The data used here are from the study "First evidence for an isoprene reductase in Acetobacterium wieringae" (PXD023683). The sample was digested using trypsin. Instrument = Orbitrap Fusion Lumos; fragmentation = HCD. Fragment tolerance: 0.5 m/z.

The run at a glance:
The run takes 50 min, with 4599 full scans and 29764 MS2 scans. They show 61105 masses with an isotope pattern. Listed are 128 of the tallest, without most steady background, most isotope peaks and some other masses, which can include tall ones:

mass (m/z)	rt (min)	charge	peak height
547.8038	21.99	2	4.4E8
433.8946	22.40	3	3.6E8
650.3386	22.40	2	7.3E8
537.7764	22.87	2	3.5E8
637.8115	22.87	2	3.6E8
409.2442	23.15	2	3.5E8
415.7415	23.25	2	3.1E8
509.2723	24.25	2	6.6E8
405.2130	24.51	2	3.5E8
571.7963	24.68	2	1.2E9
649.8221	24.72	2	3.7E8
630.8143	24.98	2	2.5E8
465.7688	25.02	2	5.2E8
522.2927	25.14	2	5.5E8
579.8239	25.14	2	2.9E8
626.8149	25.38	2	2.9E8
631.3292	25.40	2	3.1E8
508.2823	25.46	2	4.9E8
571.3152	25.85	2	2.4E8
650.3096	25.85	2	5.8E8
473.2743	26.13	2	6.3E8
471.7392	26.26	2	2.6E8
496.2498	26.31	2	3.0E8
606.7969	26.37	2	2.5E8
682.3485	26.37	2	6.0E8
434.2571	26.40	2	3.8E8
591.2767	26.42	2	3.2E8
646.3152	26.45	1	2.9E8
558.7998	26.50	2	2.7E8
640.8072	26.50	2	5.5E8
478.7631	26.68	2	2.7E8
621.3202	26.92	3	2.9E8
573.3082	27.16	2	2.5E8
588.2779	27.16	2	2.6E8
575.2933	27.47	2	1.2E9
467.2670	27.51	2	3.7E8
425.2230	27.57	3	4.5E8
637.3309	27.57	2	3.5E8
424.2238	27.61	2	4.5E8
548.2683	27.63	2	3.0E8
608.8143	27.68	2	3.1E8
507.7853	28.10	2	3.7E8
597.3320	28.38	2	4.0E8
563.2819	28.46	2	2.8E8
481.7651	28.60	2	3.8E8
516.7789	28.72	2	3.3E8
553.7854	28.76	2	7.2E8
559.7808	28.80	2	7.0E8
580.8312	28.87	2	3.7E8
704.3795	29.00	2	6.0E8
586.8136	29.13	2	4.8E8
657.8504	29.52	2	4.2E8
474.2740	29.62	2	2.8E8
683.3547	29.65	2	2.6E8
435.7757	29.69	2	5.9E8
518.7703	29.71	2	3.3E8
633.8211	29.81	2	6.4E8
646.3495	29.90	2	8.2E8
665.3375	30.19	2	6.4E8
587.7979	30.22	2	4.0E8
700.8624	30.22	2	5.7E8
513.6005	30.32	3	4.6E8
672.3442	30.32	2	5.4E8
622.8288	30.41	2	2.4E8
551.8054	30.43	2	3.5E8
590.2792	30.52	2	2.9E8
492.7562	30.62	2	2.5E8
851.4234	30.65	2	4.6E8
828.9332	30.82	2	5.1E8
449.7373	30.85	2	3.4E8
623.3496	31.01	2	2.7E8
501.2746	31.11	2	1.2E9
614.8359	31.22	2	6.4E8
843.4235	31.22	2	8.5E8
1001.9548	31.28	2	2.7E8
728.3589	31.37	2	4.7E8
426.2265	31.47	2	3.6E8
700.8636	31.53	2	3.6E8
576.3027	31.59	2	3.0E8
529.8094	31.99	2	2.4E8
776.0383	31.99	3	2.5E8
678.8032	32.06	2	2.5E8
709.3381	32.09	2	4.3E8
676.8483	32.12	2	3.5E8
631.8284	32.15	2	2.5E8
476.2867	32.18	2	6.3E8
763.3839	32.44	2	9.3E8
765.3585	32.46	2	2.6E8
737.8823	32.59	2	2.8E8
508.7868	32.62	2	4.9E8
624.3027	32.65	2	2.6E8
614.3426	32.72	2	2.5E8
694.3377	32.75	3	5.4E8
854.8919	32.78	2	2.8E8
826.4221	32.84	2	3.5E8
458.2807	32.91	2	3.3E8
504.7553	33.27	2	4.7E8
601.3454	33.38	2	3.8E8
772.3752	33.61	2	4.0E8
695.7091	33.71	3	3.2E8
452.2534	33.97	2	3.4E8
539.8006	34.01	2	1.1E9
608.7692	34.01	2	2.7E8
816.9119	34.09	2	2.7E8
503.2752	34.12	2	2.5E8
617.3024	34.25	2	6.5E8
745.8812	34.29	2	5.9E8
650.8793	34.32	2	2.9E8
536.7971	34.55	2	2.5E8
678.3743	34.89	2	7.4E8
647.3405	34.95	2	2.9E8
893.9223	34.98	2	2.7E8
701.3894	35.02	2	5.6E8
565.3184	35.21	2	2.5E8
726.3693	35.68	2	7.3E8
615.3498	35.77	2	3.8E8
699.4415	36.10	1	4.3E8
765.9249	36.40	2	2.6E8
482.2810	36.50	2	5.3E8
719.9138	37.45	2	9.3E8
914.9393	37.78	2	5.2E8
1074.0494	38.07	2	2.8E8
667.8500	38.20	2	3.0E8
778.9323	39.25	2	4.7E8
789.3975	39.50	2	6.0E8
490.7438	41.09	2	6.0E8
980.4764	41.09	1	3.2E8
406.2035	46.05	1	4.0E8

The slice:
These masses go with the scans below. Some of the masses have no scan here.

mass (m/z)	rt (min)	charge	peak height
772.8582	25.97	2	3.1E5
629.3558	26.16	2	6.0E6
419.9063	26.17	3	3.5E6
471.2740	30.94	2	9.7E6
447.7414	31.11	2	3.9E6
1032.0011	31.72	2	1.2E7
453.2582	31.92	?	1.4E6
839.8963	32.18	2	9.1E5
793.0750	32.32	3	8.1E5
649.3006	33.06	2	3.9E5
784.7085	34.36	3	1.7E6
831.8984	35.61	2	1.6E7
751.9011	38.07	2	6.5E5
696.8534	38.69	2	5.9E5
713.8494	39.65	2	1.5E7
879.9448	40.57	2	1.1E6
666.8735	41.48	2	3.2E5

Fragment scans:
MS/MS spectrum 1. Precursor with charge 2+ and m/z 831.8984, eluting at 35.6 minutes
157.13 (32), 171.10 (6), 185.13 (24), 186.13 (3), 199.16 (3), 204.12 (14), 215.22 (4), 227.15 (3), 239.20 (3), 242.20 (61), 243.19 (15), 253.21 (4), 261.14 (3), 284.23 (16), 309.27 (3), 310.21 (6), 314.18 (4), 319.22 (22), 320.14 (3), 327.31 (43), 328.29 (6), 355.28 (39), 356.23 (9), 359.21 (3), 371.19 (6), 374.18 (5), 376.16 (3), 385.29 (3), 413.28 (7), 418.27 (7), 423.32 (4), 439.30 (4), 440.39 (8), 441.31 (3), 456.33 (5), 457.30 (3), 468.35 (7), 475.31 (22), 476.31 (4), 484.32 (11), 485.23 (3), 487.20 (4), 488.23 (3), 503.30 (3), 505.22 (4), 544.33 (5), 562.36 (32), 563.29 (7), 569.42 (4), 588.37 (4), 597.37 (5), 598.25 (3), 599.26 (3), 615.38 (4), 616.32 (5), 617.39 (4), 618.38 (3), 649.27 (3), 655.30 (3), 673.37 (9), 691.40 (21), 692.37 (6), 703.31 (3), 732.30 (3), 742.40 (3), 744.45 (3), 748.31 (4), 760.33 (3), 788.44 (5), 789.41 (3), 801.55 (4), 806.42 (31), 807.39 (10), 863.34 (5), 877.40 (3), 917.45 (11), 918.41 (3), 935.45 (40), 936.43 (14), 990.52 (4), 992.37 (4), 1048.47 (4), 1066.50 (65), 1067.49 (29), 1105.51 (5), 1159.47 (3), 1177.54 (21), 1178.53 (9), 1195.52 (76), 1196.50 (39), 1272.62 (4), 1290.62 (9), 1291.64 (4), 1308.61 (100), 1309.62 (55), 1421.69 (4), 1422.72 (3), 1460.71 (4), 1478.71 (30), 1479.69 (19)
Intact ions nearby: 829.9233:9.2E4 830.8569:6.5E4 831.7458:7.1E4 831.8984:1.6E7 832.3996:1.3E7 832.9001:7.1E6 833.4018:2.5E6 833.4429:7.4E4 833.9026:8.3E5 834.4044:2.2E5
Possible peptides:
1. AIGILEMEDESGVDGK (99%)
Explained peaks:
a2	157.13
b2	185.13
y2	204.12
b3	242.20
y3	319.22
a4	327.31
b4	355.28
b4 iso1	356.23
y4	418.27
a5	440.39
b5	468.35
y5	475.31
y5 iso1	476.31
y6-18	544.33
y6	562.36
y6 iso1	563.29
a6	569.42
b6	597.37
y7-18	673.37
y7	691.40
y7 iso1	692.37
y8-18	788.44
y8	806.42
y8 iso1	807.39
y9-18	917.45
y9	935.45
y9 iso1	936.43
y10-18	1048.47
y10	1066.50
y10 iso1	1067.49
y11-18	1177.54
y11	1195.52
y11 iso1	1196.50
y12-18	1290.62
y12	1308.61
y12 iso1	1309.62
y13	1421.69
y13 iso1	1422.72
y14-18	1460.71
y14	1478.71
y14 iso1	1479.69

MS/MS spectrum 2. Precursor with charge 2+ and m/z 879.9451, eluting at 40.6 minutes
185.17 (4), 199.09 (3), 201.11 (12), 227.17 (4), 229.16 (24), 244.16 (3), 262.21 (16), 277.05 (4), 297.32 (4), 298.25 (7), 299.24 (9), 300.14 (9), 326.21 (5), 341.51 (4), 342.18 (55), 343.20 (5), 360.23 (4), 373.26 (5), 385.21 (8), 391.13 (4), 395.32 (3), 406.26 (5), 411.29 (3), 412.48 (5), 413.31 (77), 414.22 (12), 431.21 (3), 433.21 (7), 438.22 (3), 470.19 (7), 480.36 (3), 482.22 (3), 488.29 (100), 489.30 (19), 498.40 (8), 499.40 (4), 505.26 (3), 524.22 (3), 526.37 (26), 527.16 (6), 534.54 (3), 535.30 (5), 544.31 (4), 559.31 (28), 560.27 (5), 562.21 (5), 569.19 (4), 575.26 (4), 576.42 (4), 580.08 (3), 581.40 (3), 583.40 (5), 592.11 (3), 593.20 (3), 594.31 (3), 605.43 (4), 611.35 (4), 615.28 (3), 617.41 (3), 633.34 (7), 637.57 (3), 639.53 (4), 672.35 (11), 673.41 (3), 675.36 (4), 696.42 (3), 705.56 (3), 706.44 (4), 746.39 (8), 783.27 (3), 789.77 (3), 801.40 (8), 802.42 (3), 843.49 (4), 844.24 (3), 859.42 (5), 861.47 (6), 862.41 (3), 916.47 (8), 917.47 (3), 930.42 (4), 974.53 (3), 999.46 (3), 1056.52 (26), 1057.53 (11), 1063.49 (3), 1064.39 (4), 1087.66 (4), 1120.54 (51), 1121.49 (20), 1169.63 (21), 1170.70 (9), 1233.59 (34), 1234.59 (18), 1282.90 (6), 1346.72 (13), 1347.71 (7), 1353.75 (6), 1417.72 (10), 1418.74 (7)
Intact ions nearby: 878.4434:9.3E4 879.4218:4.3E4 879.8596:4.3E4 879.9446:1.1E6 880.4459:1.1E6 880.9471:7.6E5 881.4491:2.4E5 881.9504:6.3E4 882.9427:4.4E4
Possible peptides:
1. DIIAILGM(ox)DELAPEDK (99%)
Explained peaks:
a2	201.11
b2	229.16
y2-18	244.16
y2	262.21
b3	342.18
y3-18	373.26
a4	385.21
y3	391.13
b4-18	395.32
b4	413.31
b4 iso1	414.22
y4	488.29
y4 iso1	489.30
a5	498.40
b5	526.37
y5	559.31
y5 iso1	560.27
a6	611.35
b6	639.53
y6	672.35
y6 iso1	673.41
b7	696.42
y7	801.40
y7 iso1	802.42
b8	843.49
y8	916.47
y8 iso1	917.47
y9	1063.49
b10	1087.66
y10	1120.54
y10 iso1	1121.49
y11	1233.59
y11 iso1	1234.59
y12	1346.72
y12 iso1	1347.71
y13	1417.72
y13 iso1	1418.74

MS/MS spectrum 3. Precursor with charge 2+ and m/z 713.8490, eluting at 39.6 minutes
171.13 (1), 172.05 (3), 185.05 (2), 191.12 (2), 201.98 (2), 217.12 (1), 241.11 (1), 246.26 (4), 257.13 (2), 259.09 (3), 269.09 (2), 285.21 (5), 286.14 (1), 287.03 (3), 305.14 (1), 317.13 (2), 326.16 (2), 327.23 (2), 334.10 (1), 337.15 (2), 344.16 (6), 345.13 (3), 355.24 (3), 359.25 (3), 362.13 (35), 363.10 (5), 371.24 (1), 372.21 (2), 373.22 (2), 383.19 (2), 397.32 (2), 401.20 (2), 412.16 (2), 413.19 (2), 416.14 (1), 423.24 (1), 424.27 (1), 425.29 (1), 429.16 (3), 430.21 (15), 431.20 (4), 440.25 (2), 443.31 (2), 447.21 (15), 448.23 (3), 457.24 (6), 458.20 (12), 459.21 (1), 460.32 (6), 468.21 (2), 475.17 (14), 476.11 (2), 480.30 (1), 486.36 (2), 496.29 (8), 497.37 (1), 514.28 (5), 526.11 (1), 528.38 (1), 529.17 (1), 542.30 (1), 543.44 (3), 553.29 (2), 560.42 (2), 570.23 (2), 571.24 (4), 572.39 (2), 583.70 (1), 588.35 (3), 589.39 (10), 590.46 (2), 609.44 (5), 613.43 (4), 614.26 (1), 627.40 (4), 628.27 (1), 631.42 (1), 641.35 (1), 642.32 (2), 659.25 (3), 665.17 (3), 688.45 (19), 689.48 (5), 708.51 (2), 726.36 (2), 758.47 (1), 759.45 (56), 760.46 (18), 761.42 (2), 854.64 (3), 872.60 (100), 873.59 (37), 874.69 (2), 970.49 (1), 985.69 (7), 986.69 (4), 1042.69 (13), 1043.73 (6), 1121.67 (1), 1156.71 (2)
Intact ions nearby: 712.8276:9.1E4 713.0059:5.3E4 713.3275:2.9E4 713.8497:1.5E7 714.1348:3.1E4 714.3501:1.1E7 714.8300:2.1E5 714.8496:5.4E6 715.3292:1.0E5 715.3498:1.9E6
Possible peptides: not identified

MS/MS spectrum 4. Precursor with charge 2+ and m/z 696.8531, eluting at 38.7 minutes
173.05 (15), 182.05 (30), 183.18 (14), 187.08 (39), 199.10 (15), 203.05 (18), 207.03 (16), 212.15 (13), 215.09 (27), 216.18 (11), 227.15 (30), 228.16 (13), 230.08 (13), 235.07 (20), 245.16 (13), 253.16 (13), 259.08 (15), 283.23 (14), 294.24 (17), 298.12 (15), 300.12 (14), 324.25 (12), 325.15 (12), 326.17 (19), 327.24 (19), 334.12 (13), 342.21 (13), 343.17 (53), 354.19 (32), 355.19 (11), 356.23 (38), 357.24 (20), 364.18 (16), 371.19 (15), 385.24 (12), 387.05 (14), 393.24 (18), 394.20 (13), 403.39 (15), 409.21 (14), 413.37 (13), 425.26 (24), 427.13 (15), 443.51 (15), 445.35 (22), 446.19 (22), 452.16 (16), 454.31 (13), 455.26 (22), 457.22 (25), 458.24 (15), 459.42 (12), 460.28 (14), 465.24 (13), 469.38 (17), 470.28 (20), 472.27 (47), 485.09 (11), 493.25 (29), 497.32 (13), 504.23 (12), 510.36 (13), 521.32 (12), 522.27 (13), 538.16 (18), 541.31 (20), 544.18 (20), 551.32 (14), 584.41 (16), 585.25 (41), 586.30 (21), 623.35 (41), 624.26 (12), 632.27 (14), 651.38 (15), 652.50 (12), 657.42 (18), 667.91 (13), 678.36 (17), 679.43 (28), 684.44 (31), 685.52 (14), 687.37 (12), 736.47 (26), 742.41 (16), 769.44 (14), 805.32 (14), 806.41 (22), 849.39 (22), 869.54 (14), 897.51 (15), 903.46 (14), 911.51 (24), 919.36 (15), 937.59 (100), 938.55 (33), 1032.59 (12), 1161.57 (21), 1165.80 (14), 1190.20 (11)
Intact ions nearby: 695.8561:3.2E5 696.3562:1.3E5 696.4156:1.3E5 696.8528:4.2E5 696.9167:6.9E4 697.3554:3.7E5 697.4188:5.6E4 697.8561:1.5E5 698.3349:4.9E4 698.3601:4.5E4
Possible peptides:
1. DVQELVNLQTAY (99%)
Explained peaks:
y1	182.05
a2	187.08
b2	215.09
y2-18	235.07
y2	253.16
b3-18	325.15
b3-17	326.17
b3	343.17
y3	354.19
y3 iso1	355.19
b4-17	455.26
y4-17	465.24
b4	472.27
b5	585.25
b6	684.44
b6 iso1	685.52
y8-18	903.46
b8	911.51
y9-18	1032.59
y10-17	1161.57

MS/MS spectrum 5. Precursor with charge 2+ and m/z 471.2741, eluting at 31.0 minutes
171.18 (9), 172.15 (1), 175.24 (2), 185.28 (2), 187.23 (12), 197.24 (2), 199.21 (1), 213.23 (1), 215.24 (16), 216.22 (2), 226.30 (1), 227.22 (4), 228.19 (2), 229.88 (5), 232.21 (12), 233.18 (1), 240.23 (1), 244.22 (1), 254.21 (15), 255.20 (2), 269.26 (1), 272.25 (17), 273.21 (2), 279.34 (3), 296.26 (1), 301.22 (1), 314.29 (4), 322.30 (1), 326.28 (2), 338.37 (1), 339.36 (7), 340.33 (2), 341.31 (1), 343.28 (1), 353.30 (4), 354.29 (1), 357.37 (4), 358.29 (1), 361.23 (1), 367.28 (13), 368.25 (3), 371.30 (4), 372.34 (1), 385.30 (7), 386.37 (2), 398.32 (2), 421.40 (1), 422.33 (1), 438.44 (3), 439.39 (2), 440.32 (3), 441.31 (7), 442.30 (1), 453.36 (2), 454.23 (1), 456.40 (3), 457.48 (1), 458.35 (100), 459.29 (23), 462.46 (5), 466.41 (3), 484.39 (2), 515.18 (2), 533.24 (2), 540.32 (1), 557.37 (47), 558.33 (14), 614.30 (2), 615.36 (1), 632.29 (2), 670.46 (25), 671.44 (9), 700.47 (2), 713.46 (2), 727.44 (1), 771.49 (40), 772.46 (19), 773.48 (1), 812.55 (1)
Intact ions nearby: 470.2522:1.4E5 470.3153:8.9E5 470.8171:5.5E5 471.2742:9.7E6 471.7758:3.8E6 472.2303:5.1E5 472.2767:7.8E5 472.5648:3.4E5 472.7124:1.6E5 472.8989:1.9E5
Possible peptides:
1. GITLVPEGR (99%)
Explained peaks:
b2	171.18
y1	175.24
y2-17	215.24
y4(2+)	229.88
y2	232.21
b3-18	254.21
b3	272.25
y5(2+)	279.34
a4	357.37
b4-18	367.28
b4-18 iso1	368.25
b4	385.30
b4 iso1	386.37
y4-18	440.32
y4-17	441.31
y4-17 iso1	442.30
a5	456.40
y4	458.35
y4 iso1	459.29
prec-18(2+)	462.46
b5-18	466.41
y5	557.37
y5 iso1	558.33
y6	670.46
y6 iso1	671.44
y7	771.49
y7 iso1	772.46

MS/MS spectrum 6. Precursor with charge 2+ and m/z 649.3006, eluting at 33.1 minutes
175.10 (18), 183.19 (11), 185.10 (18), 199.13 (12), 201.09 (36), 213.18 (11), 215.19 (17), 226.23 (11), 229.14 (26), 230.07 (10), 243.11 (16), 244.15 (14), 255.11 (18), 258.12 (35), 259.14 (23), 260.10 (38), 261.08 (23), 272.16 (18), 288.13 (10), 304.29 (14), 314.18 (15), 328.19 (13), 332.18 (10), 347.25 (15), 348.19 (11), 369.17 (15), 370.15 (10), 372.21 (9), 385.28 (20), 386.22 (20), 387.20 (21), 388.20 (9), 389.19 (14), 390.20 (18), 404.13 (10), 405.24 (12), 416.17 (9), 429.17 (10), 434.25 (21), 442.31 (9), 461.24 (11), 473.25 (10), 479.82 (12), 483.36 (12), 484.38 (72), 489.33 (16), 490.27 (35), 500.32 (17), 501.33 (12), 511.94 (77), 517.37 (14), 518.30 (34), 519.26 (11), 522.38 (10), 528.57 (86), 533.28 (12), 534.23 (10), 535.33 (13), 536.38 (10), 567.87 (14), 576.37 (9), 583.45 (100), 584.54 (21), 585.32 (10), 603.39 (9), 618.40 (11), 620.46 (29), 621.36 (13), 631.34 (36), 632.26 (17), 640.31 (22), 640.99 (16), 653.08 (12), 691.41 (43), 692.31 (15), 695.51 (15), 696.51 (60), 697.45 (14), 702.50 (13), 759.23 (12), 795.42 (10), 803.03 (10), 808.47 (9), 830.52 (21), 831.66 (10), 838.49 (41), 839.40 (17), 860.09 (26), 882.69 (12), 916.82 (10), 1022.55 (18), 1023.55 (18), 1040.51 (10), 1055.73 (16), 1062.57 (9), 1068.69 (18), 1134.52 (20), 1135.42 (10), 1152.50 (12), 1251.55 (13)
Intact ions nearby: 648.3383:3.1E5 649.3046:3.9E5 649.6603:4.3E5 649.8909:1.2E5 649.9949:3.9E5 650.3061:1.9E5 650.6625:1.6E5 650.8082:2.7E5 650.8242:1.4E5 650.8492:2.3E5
Possible peptides: none found

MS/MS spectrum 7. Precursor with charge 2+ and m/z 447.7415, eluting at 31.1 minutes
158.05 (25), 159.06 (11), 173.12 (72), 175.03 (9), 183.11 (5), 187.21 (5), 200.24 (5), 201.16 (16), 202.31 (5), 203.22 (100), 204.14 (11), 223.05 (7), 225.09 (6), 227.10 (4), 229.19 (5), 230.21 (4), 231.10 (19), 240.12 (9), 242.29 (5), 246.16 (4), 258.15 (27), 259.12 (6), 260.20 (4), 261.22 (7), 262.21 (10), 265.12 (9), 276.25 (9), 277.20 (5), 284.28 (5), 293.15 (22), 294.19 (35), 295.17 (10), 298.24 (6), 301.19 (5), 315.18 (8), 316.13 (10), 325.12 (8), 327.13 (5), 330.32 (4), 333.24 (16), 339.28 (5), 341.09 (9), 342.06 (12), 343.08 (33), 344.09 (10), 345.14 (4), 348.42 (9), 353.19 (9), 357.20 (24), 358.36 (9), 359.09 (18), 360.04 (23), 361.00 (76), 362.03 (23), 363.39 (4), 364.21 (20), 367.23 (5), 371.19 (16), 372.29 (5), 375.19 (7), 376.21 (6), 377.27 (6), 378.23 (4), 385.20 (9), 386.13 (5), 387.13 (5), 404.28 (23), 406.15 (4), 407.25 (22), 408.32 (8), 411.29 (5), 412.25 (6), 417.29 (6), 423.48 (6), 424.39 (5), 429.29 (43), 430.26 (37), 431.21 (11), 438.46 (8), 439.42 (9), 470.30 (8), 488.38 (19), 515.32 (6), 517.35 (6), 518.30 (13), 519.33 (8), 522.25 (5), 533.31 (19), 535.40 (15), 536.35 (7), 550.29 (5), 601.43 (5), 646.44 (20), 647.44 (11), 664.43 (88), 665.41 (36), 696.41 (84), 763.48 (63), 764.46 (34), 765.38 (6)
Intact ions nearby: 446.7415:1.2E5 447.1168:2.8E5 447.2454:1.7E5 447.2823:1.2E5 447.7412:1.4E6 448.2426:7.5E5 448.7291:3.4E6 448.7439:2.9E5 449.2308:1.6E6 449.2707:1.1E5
Possible peptides:
1. MVEQIFK (95%)
Explained peaks:
a2	203.22
b2	231.10
y2	294.19
b3-18	342.06
b3	360.04
y3	407.25
y3 iso1	408.32
b4-18	470.30
y4-17	518.30
y4	535.40
y4 iso1	536.35
b5	601.43
y5	664.43
y5 iso1	665.41
y6	763.48
y6 iso1	764.46

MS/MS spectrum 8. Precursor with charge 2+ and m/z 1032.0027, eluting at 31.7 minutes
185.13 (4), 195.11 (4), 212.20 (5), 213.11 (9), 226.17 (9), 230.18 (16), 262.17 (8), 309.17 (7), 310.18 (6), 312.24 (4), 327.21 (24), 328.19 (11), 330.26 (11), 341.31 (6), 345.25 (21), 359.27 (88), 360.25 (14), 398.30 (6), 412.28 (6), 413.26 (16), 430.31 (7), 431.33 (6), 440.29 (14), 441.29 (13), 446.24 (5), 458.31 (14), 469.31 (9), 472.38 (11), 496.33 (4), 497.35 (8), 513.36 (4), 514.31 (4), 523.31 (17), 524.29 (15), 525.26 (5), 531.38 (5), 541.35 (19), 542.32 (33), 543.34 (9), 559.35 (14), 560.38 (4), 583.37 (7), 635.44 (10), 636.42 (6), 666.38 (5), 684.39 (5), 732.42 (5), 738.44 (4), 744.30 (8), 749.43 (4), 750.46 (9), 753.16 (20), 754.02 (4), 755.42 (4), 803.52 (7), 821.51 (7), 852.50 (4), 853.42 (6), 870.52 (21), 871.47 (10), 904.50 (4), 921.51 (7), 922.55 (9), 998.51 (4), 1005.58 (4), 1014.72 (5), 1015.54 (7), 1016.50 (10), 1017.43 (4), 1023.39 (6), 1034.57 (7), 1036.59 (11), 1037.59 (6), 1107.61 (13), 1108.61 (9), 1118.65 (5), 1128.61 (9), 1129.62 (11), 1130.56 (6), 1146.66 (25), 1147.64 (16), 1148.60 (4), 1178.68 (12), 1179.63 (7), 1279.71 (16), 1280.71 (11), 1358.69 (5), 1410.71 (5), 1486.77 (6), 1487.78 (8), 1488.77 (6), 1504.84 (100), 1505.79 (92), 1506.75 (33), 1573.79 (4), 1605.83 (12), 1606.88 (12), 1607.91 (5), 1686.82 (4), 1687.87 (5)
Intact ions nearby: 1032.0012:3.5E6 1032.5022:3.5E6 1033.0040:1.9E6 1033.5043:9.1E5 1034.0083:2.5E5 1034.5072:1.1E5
Possible peptides:
1. QTDLTPQTAANTADYIPDK (99%)
Explained peaks:
b2-18	212.20
b2-17	213.11
b2	230.18
y2	262.17
b3-18	327.21
y3-18	341.31
b3	345.25
y3	359.27
y3 iso1	360.25
a4	430.31
b4-18	440.29
b4	458.31
y4	472.38
a5	531.38
b5-18	541.35
b5-17	542.32
b5-17 iso1	543.34
b5	559.35
b5 iso1	560.38
y5	635.44
y6-18	732.42
y6	750.46
y14(2+)	753.16
y7	821.51
y8-18	904.50
y8	922.55
y9	1036.59
y9 iso1	1037.59
y10	1107.61
y10 iso1	1108.61
y11	1178.68
y11 iso1	1179.63
y12	1279.71
y12 iso1	1280.71
b14-18	1410.71
y14-18	1486.77
y14-17	1487.78
y14-17 iso1	1488.77
y14	1504.84
y14 iso1	1505.79
b15-18	1573.79
y15	1605.83
y15 iso1	1606.88
b16-18	1686.82

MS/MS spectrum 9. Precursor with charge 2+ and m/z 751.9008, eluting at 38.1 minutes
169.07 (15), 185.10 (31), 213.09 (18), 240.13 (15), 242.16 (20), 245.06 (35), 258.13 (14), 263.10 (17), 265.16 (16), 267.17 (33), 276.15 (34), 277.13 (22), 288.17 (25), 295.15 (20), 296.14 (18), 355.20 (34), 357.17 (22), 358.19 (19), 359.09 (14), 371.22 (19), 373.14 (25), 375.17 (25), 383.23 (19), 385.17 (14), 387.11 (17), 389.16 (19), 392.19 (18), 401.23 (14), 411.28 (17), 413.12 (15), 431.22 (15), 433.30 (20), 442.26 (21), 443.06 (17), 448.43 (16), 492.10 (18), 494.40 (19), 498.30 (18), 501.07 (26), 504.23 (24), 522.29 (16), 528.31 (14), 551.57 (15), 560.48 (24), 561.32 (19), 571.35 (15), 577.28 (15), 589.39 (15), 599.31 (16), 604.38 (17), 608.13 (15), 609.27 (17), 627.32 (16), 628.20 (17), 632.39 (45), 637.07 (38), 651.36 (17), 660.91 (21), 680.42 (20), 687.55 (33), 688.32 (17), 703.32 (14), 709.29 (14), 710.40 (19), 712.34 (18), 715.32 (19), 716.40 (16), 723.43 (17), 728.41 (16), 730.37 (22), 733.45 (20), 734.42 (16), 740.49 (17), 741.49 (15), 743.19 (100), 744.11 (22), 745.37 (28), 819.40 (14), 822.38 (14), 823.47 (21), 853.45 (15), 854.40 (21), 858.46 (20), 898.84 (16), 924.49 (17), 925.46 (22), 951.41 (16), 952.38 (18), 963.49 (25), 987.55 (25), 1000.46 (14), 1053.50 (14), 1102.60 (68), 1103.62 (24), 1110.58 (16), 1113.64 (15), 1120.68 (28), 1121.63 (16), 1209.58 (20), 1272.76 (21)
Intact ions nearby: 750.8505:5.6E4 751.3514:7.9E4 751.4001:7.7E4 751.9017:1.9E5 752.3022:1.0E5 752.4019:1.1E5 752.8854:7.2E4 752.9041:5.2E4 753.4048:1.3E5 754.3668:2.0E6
Possible peptides:
1. ETGIDELIKEVEK (99%)
Explained peaks:
b2-18	213.09
y2-18	258.13
y2	276.15
b3	288.17
y3-18	357.17
a4 or y6(2+)	373.14
y3	375.17
b4-18	383.23
b4	401.23
y8(2+)	494.40
b5-18	498.30
y4	504.23
y5	632.39
y11(2+)	637.07
y12(2+)	687.55
y6-17	728.41
prec-18(2+)	743.19
y6	745.37
b8-18	853.45
y7	858.46
y8	987.55
y9	1102.60
y9 iso1	1103.62
b10-18	1110.58
b11-18	1209.58
y11	1272.76

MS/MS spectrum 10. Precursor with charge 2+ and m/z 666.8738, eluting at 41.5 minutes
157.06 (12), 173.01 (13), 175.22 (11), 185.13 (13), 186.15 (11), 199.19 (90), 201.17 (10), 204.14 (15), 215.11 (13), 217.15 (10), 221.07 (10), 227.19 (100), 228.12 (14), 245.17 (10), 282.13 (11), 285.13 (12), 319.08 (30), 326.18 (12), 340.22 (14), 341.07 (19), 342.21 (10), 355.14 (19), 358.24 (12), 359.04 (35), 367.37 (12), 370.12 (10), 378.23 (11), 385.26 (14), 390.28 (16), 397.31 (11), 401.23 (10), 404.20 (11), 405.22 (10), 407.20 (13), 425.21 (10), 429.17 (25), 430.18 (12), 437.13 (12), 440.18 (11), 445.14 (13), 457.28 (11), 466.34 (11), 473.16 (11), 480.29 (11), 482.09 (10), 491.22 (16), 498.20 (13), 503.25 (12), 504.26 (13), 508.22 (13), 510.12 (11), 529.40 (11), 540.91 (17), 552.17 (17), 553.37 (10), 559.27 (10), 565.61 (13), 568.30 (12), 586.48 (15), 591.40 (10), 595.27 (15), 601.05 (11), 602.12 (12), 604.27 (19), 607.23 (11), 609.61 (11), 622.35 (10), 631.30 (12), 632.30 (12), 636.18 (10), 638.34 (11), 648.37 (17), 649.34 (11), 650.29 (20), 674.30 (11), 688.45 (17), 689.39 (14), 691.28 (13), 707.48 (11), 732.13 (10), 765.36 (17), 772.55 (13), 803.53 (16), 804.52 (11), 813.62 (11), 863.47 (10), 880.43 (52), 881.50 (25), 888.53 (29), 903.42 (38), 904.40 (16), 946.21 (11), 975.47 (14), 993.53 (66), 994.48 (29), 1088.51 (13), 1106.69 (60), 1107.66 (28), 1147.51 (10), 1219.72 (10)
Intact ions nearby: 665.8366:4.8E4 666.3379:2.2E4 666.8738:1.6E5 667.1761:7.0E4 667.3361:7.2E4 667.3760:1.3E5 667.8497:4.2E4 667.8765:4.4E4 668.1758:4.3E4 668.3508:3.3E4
Possible peptides:
1. ILIIDDFLAN(deam)GK (99%)
Explained peaks:
a2	199.19
y2	204.14
b2	227.19
y3	319.08
b3	340.22
y4	390.28
y5	503.25
b5	568.30
y6	650.29
y7	765.36
y8	880.43
y8 iso1	881.50
y9-18	975.47
y9	993.53
y9 iso1	994.48
y10	1106.69
y10 iso1	1107.66
y11	1219.72

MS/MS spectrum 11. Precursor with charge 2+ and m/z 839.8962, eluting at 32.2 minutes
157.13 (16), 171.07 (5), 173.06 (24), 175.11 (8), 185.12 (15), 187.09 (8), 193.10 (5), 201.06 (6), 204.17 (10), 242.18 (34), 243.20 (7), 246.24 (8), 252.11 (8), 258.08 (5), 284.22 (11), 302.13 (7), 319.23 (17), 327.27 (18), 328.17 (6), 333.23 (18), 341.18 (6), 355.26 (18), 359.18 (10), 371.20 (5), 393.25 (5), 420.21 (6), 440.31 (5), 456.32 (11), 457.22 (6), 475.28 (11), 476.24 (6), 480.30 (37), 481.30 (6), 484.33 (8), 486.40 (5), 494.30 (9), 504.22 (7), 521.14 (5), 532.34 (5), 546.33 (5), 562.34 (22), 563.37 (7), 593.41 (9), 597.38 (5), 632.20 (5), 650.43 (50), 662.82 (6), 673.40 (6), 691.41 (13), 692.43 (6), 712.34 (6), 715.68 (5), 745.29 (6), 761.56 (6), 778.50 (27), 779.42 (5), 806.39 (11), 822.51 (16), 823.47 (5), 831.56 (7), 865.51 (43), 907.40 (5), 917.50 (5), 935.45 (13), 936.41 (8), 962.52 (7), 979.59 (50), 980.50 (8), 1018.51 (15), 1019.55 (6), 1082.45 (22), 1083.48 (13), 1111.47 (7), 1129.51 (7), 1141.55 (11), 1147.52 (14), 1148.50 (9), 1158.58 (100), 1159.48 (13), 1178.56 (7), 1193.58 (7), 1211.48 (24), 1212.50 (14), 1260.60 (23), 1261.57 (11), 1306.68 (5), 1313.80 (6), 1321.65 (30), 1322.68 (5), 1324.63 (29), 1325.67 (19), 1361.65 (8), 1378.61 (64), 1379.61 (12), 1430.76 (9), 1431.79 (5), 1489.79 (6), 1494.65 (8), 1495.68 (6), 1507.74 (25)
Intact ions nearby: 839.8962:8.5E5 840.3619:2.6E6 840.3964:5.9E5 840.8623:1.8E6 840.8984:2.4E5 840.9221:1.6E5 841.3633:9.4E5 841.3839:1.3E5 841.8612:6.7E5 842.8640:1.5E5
Compared with scan 1, the neutral mass is about 16.00 Da heavier. The peaks in common include scan 1's b6, y2, y3, y5, y6, y7, y8 and y9. Moved by the same mass: that scan's y10 to 1082.45, y11 to 1211.48, y12 to 1324.63, y14 to 1494.65.
Possible peptides:
1. AIGILEM(ox)EDESGVDGK (99%)
Explained peaks:
a2	157.13
b2	185.12
y2-17	187.09
y2	204.17
b3	242.18
y3-17	302.13
y3	319.23
a4	327.27
b4	355.26
a5	440.31
y5	475.28
y6	562.34
y6 iso1	563.37
b6	597.38
y12(2+)	662.82
y7-18	673.40
y7	691.41
y7 iso1	692.43
y8	806.39
y9-18	917.50
y9	935.45
y9 iso1	936.41
y10	1082.45
y10 iso1	1083.48
y11-18	1193.58
y11	1211.48
y11 iso1	1212.50
y12	1324.63
y12 iso1	1325.67
y14	1494.65
y14 iso1	1495.68

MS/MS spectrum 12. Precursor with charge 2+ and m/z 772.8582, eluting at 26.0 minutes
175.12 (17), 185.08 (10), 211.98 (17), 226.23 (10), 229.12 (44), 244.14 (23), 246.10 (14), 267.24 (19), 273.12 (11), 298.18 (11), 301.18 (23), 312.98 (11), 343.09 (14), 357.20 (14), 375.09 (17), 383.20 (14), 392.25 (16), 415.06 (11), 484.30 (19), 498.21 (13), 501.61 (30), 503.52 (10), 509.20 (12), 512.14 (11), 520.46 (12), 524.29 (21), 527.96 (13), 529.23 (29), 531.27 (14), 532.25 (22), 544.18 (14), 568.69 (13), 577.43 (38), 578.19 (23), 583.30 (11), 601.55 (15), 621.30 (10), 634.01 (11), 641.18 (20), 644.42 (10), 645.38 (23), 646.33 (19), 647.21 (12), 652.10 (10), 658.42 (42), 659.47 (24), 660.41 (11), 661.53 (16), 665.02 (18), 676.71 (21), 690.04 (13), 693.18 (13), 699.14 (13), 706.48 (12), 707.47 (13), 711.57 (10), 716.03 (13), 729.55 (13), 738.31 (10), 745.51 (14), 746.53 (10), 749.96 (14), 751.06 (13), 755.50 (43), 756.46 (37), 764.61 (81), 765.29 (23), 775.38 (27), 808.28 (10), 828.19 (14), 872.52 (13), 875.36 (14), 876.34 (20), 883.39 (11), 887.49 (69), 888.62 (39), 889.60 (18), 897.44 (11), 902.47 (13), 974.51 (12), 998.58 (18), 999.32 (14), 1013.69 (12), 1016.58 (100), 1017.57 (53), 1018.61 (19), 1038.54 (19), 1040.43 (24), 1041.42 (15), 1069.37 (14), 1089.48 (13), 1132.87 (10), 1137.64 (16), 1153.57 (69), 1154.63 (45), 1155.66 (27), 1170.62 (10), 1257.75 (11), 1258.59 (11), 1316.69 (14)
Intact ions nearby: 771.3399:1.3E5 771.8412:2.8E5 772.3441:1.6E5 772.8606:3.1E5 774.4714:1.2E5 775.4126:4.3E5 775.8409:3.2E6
Possible peptides:
1. NNYHEIEINNER (99%)
Explained peaks:
y1	175.12
b2	229.12
b3-17	375.09
b3	392.25
b4-17	512.14
b4	529.23
y4	532.25
y9(2+)	577.43
b5-17	641.18
y5	645.38
b5	658.42
b5 iso1	659.47
y11(2+)	716.03
b7-17	883.39
y7	887.49
y7 iso1	888.62
y8	1016.58
y8 iso1	1017.57
y9	1153.57
y9 iso1	1154.63
y10	1316.69

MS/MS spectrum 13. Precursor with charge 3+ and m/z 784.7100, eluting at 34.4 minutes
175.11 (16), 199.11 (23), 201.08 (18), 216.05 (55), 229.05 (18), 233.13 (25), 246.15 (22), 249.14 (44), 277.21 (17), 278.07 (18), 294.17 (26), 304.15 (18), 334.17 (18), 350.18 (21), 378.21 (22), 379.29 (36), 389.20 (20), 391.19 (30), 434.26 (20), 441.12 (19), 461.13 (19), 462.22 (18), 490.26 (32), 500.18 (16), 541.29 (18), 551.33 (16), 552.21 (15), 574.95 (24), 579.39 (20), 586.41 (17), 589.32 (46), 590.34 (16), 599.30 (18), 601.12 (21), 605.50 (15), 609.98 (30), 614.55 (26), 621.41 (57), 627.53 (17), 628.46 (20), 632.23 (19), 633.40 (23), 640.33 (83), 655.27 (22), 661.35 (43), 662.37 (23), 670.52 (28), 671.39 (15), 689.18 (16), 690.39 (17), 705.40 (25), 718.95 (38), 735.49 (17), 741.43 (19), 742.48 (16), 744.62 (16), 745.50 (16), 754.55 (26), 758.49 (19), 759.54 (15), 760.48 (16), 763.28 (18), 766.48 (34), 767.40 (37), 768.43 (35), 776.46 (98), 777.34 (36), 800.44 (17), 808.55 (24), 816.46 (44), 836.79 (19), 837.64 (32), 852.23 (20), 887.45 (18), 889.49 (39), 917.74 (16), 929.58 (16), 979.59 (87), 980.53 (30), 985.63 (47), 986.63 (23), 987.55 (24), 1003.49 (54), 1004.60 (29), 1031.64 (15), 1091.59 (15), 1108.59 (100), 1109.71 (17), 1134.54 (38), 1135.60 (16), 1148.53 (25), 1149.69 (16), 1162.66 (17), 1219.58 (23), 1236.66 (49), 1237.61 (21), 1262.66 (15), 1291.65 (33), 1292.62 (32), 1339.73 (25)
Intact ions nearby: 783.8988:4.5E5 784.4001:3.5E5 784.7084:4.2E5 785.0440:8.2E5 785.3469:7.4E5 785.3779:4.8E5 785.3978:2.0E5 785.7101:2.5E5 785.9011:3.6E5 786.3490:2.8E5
Possible peptides:
1. TNYVTAPTIEQMNIDANTEAR (99%)
Explained peaks:
y1	175.11
b2-17	199.11
b2	216.05
y2	246.15
b3	379.29
a5	551.33
b5	579.39
y5	590.34
b11(2+)	609.98
b6-18 or y11(2+)	632.23
y6	661.35
y6 iso1	662.37
y7	776.46
y7 iso1	777.34
b15-18(2+)	837.64
y15(2+)	852.23
y16(2+)	887.45
y8	889.49
y18(2+)	987.55
y9	1003.49
y9 iso1	1004.60
y10	1134.54
y10 iso1	1135.60
y11	1262.66

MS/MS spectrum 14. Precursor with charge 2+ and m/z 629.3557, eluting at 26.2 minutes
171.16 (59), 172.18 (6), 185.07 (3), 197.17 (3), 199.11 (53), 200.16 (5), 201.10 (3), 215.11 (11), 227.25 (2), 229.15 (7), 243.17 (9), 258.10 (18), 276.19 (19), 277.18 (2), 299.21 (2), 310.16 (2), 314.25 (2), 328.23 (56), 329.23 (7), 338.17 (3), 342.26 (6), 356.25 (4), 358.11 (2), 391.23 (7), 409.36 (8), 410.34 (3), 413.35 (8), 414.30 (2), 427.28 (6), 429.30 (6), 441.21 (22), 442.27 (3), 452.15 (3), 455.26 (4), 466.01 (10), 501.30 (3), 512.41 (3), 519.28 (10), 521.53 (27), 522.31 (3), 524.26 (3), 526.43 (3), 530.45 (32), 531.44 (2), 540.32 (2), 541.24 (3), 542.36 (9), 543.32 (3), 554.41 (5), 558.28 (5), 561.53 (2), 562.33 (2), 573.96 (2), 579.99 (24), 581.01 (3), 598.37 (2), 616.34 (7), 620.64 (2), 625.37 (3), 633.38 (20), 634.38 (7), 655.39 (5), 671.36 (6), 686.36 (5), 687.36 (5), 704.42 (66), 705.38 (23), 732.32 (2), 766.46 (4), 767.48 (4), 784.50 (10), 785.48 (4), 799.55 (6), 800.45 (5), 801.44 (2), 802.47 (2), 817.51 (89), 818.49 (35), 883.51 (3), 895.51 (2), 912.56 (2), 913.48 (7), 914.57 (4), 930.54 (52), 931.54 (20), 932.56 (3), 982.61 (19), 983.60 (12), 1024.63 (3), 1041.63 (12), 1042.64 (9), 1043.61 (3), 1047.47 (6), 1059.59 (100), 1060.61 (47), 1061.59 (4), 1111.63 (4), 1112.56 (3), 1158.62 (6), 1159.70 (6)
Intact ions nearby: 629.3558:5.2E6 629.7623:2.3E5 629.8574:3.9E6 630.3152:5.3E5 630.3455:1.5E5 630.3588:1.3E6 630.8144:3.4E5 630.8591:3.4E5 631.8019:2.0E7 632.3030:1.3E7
Possible peptides:
1. VVEIIANKDEK (99%)
Explained peaks:
a2	171.16
b2	199.11
y2-18	258.10
y2	276.19
b3-18	310.16
b3	328.23
y3	391.23
y7(2+)	409.36
a4	413.35
b4	441.21
b4 iso1	442.27
y8(2+)	466.01
y4-18	501.30
y4	519.28
y9-18(2+)	521.53
a5	526.43
y9(2+)	530.45
b5	554.41
y10(2+)	579.99
y5-17	616.34
b6	625.37
y5	633.38
y5 iso1	634.38
y6-18	686.36
y6-17	687.36
y6	704.42
y6 iso1	705.38
y7-18	799.55
y7	817.51
y7 iso1	818.49
y8-18	912.56
y8	930.54
y8 iso1	931.54
b9	982.61
b9 iso1	983.60
y9-18	1041.63
y9-18 iso1	1042.64
y9	1059.59
y9 iso1	1060.61
b10	1111.63
b10 iso1	1112.56
y10	1158.62

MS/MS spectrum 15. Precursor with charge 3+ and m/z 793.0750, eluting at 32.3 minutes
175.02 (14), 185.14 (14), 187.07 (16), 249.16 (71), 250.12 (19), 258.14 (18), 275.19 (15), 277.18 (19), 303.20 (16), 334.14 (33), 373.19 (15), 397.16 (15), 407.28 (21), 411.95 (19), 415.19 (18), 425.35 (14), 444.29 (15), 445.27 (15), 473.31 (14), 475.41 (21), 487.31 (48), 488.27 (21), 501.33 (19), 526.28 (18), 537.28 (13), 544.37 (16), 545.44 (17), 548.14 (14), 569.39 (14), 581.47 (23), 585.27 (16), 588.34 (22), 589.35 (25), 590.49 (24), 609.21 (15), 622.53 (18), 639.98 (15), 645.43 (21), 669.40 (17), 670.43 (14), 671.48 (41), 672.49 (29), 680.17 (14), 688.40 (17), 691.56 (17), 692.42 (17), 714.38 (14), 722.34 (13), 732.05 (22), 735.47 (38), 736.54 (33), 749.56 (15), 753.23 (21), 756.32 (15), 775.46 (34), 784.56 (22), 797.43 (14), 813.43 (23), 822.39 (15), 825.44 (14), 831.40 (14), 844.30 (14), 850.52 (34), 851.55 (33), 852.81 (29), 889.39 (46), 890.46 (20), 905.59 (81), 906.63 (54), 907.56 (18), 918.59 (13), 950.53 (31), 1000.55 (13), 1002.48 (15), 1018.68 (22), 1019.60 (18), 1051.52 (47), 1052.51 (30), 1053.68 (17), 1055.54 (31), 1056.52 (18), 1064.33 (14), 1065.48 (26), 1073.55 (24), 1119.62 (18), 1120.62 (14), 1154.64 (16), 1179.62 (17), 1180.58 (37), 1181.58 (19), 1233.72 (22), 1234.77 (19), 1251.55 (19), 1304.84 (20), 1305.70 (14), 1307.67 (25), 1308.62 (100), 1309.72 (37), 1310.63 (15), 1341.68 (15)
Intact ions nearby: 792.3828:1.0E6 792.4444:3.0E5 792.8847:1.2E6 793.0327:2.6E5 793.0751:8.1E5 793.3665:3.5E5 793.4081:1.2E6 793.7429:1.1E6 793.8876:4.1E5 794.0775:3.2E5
Possible peptides:
1. LGSSQEDGDIAANTILTTDTVKK (99%)
Explained peaks:
b3	258.14
y2	275.19
b5	473.31
y4	475.41
b11(2+)	537.28
b6-17	585.27
b14-18(2+)	671.48
y13(2+)	688.40
y6	691.56
b8-18	756.32
y16(2+)	831.40
b17(2+)	844.30
b9	889.39
b9 iso1	890.46
y8	905.59
y8 iso1	906.63
b10 or b20(2+)	1002.48
y9	1018.68
b11	1073.55
y10	1119.62
y10 iso1	1120.62
y11	1233.72
y11 iso1	1234.77
y12	1304.84
y12 iso1	1305.70

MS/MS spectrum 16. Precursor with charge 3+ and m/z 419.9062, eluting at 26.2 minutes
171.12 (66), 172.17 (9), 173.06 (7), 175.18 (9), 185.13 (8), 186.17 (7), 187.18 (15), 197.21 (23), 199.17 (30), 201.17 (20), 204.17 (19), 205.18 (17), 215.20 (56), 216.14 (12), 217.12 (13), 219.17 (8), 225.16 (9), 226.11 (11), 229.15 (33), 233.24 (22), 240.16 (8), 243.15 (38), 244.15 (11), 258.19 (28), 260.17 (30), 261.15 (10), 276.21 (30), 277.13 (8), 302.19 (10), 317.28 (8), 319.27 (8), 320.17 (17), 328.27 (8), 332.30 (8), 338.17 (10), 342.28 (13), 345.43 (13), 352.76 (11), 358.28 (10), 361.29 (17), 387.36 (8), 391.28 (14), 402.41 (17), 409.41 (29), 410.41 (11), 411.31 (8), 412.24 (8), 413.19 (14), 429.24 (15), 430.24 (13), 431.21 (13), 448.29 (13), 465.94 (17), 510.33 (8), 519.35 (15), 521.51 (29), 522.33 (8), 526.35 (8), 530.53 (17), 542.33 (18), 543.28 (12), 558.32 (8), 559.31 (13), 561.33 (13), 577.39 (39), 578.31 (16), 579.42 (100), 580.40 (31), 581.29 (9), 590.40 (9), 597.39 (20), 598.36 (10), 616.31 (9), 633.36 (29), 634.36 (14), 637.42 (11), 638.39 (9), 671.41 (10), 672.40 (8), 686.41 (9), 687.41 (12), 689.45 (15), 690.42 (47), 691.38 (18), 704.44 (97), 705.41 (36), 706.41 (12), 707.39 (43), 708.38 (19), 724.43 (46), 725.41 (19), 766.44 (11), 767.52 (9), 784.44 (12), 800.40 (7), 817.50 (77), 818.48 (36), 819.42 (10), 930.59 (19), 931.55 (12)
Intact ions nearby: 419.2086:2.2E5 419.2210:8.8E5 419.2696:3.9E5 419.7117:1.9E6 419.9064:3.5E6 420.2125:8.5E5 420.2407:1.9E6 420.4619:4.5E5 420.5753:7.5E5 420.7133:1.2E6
Same neutral mass as scan 14, at another charge and at about the same time. The peaks in common include that scan's y4, y5, y6, y7, y7(2+), y8, y8(2+) and y9(2+).
Possible peptides:
1. VVEIIANKDEK (99%)
Explained peaks:
a2	171.12
b2	199.17
y2-18	258.19
y2	276.21
y5(2+)	317.28
b3	328.27
y6(2+)	352.76
y3	391.28
y7(2+)	409.41
y8(2+)	465.94
y4	519.35
y9(2+)	530.53
y5	633.36
y5 iso1	634.36
y6	704.44
y6 iso1	705.41
y7-17	800.40
y7	817.50
y7 iso1	818.48
y8	930.59
y8 iso1	931.55

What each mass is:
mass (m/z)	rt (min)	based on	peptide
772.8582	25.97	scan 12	NNYHEIEINNER
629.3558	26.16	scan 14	VVEIIANKDEK
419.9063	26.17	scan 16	VVEIIANKDEK
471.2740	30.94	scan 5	GITLVPEGR
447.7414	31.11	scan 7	MVEQIFK
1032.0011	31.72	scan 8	QTDLTPQTAANTADYIPDK
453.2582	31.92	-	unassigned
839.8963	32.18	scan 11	AIGILEM(ox)EDESGVDGK
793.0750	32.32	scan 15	LGSSQEDGDIAANTILTTDTVKK
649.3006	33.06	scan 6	unassigned
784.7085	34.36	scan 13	TNYVTAPTIEQMNIDANTEAR
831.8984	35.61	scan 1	AIGILEMEDESGVDGK
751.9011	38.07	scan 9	ETGIDELIKEVEK
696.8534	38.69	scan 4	DVQELVNLQTAY
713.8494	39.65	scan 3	unassigned
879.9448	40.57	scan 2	DIIAILGM(ox)DELAPEDK
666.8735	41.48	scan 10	ILIIDDFLAN(deam)GK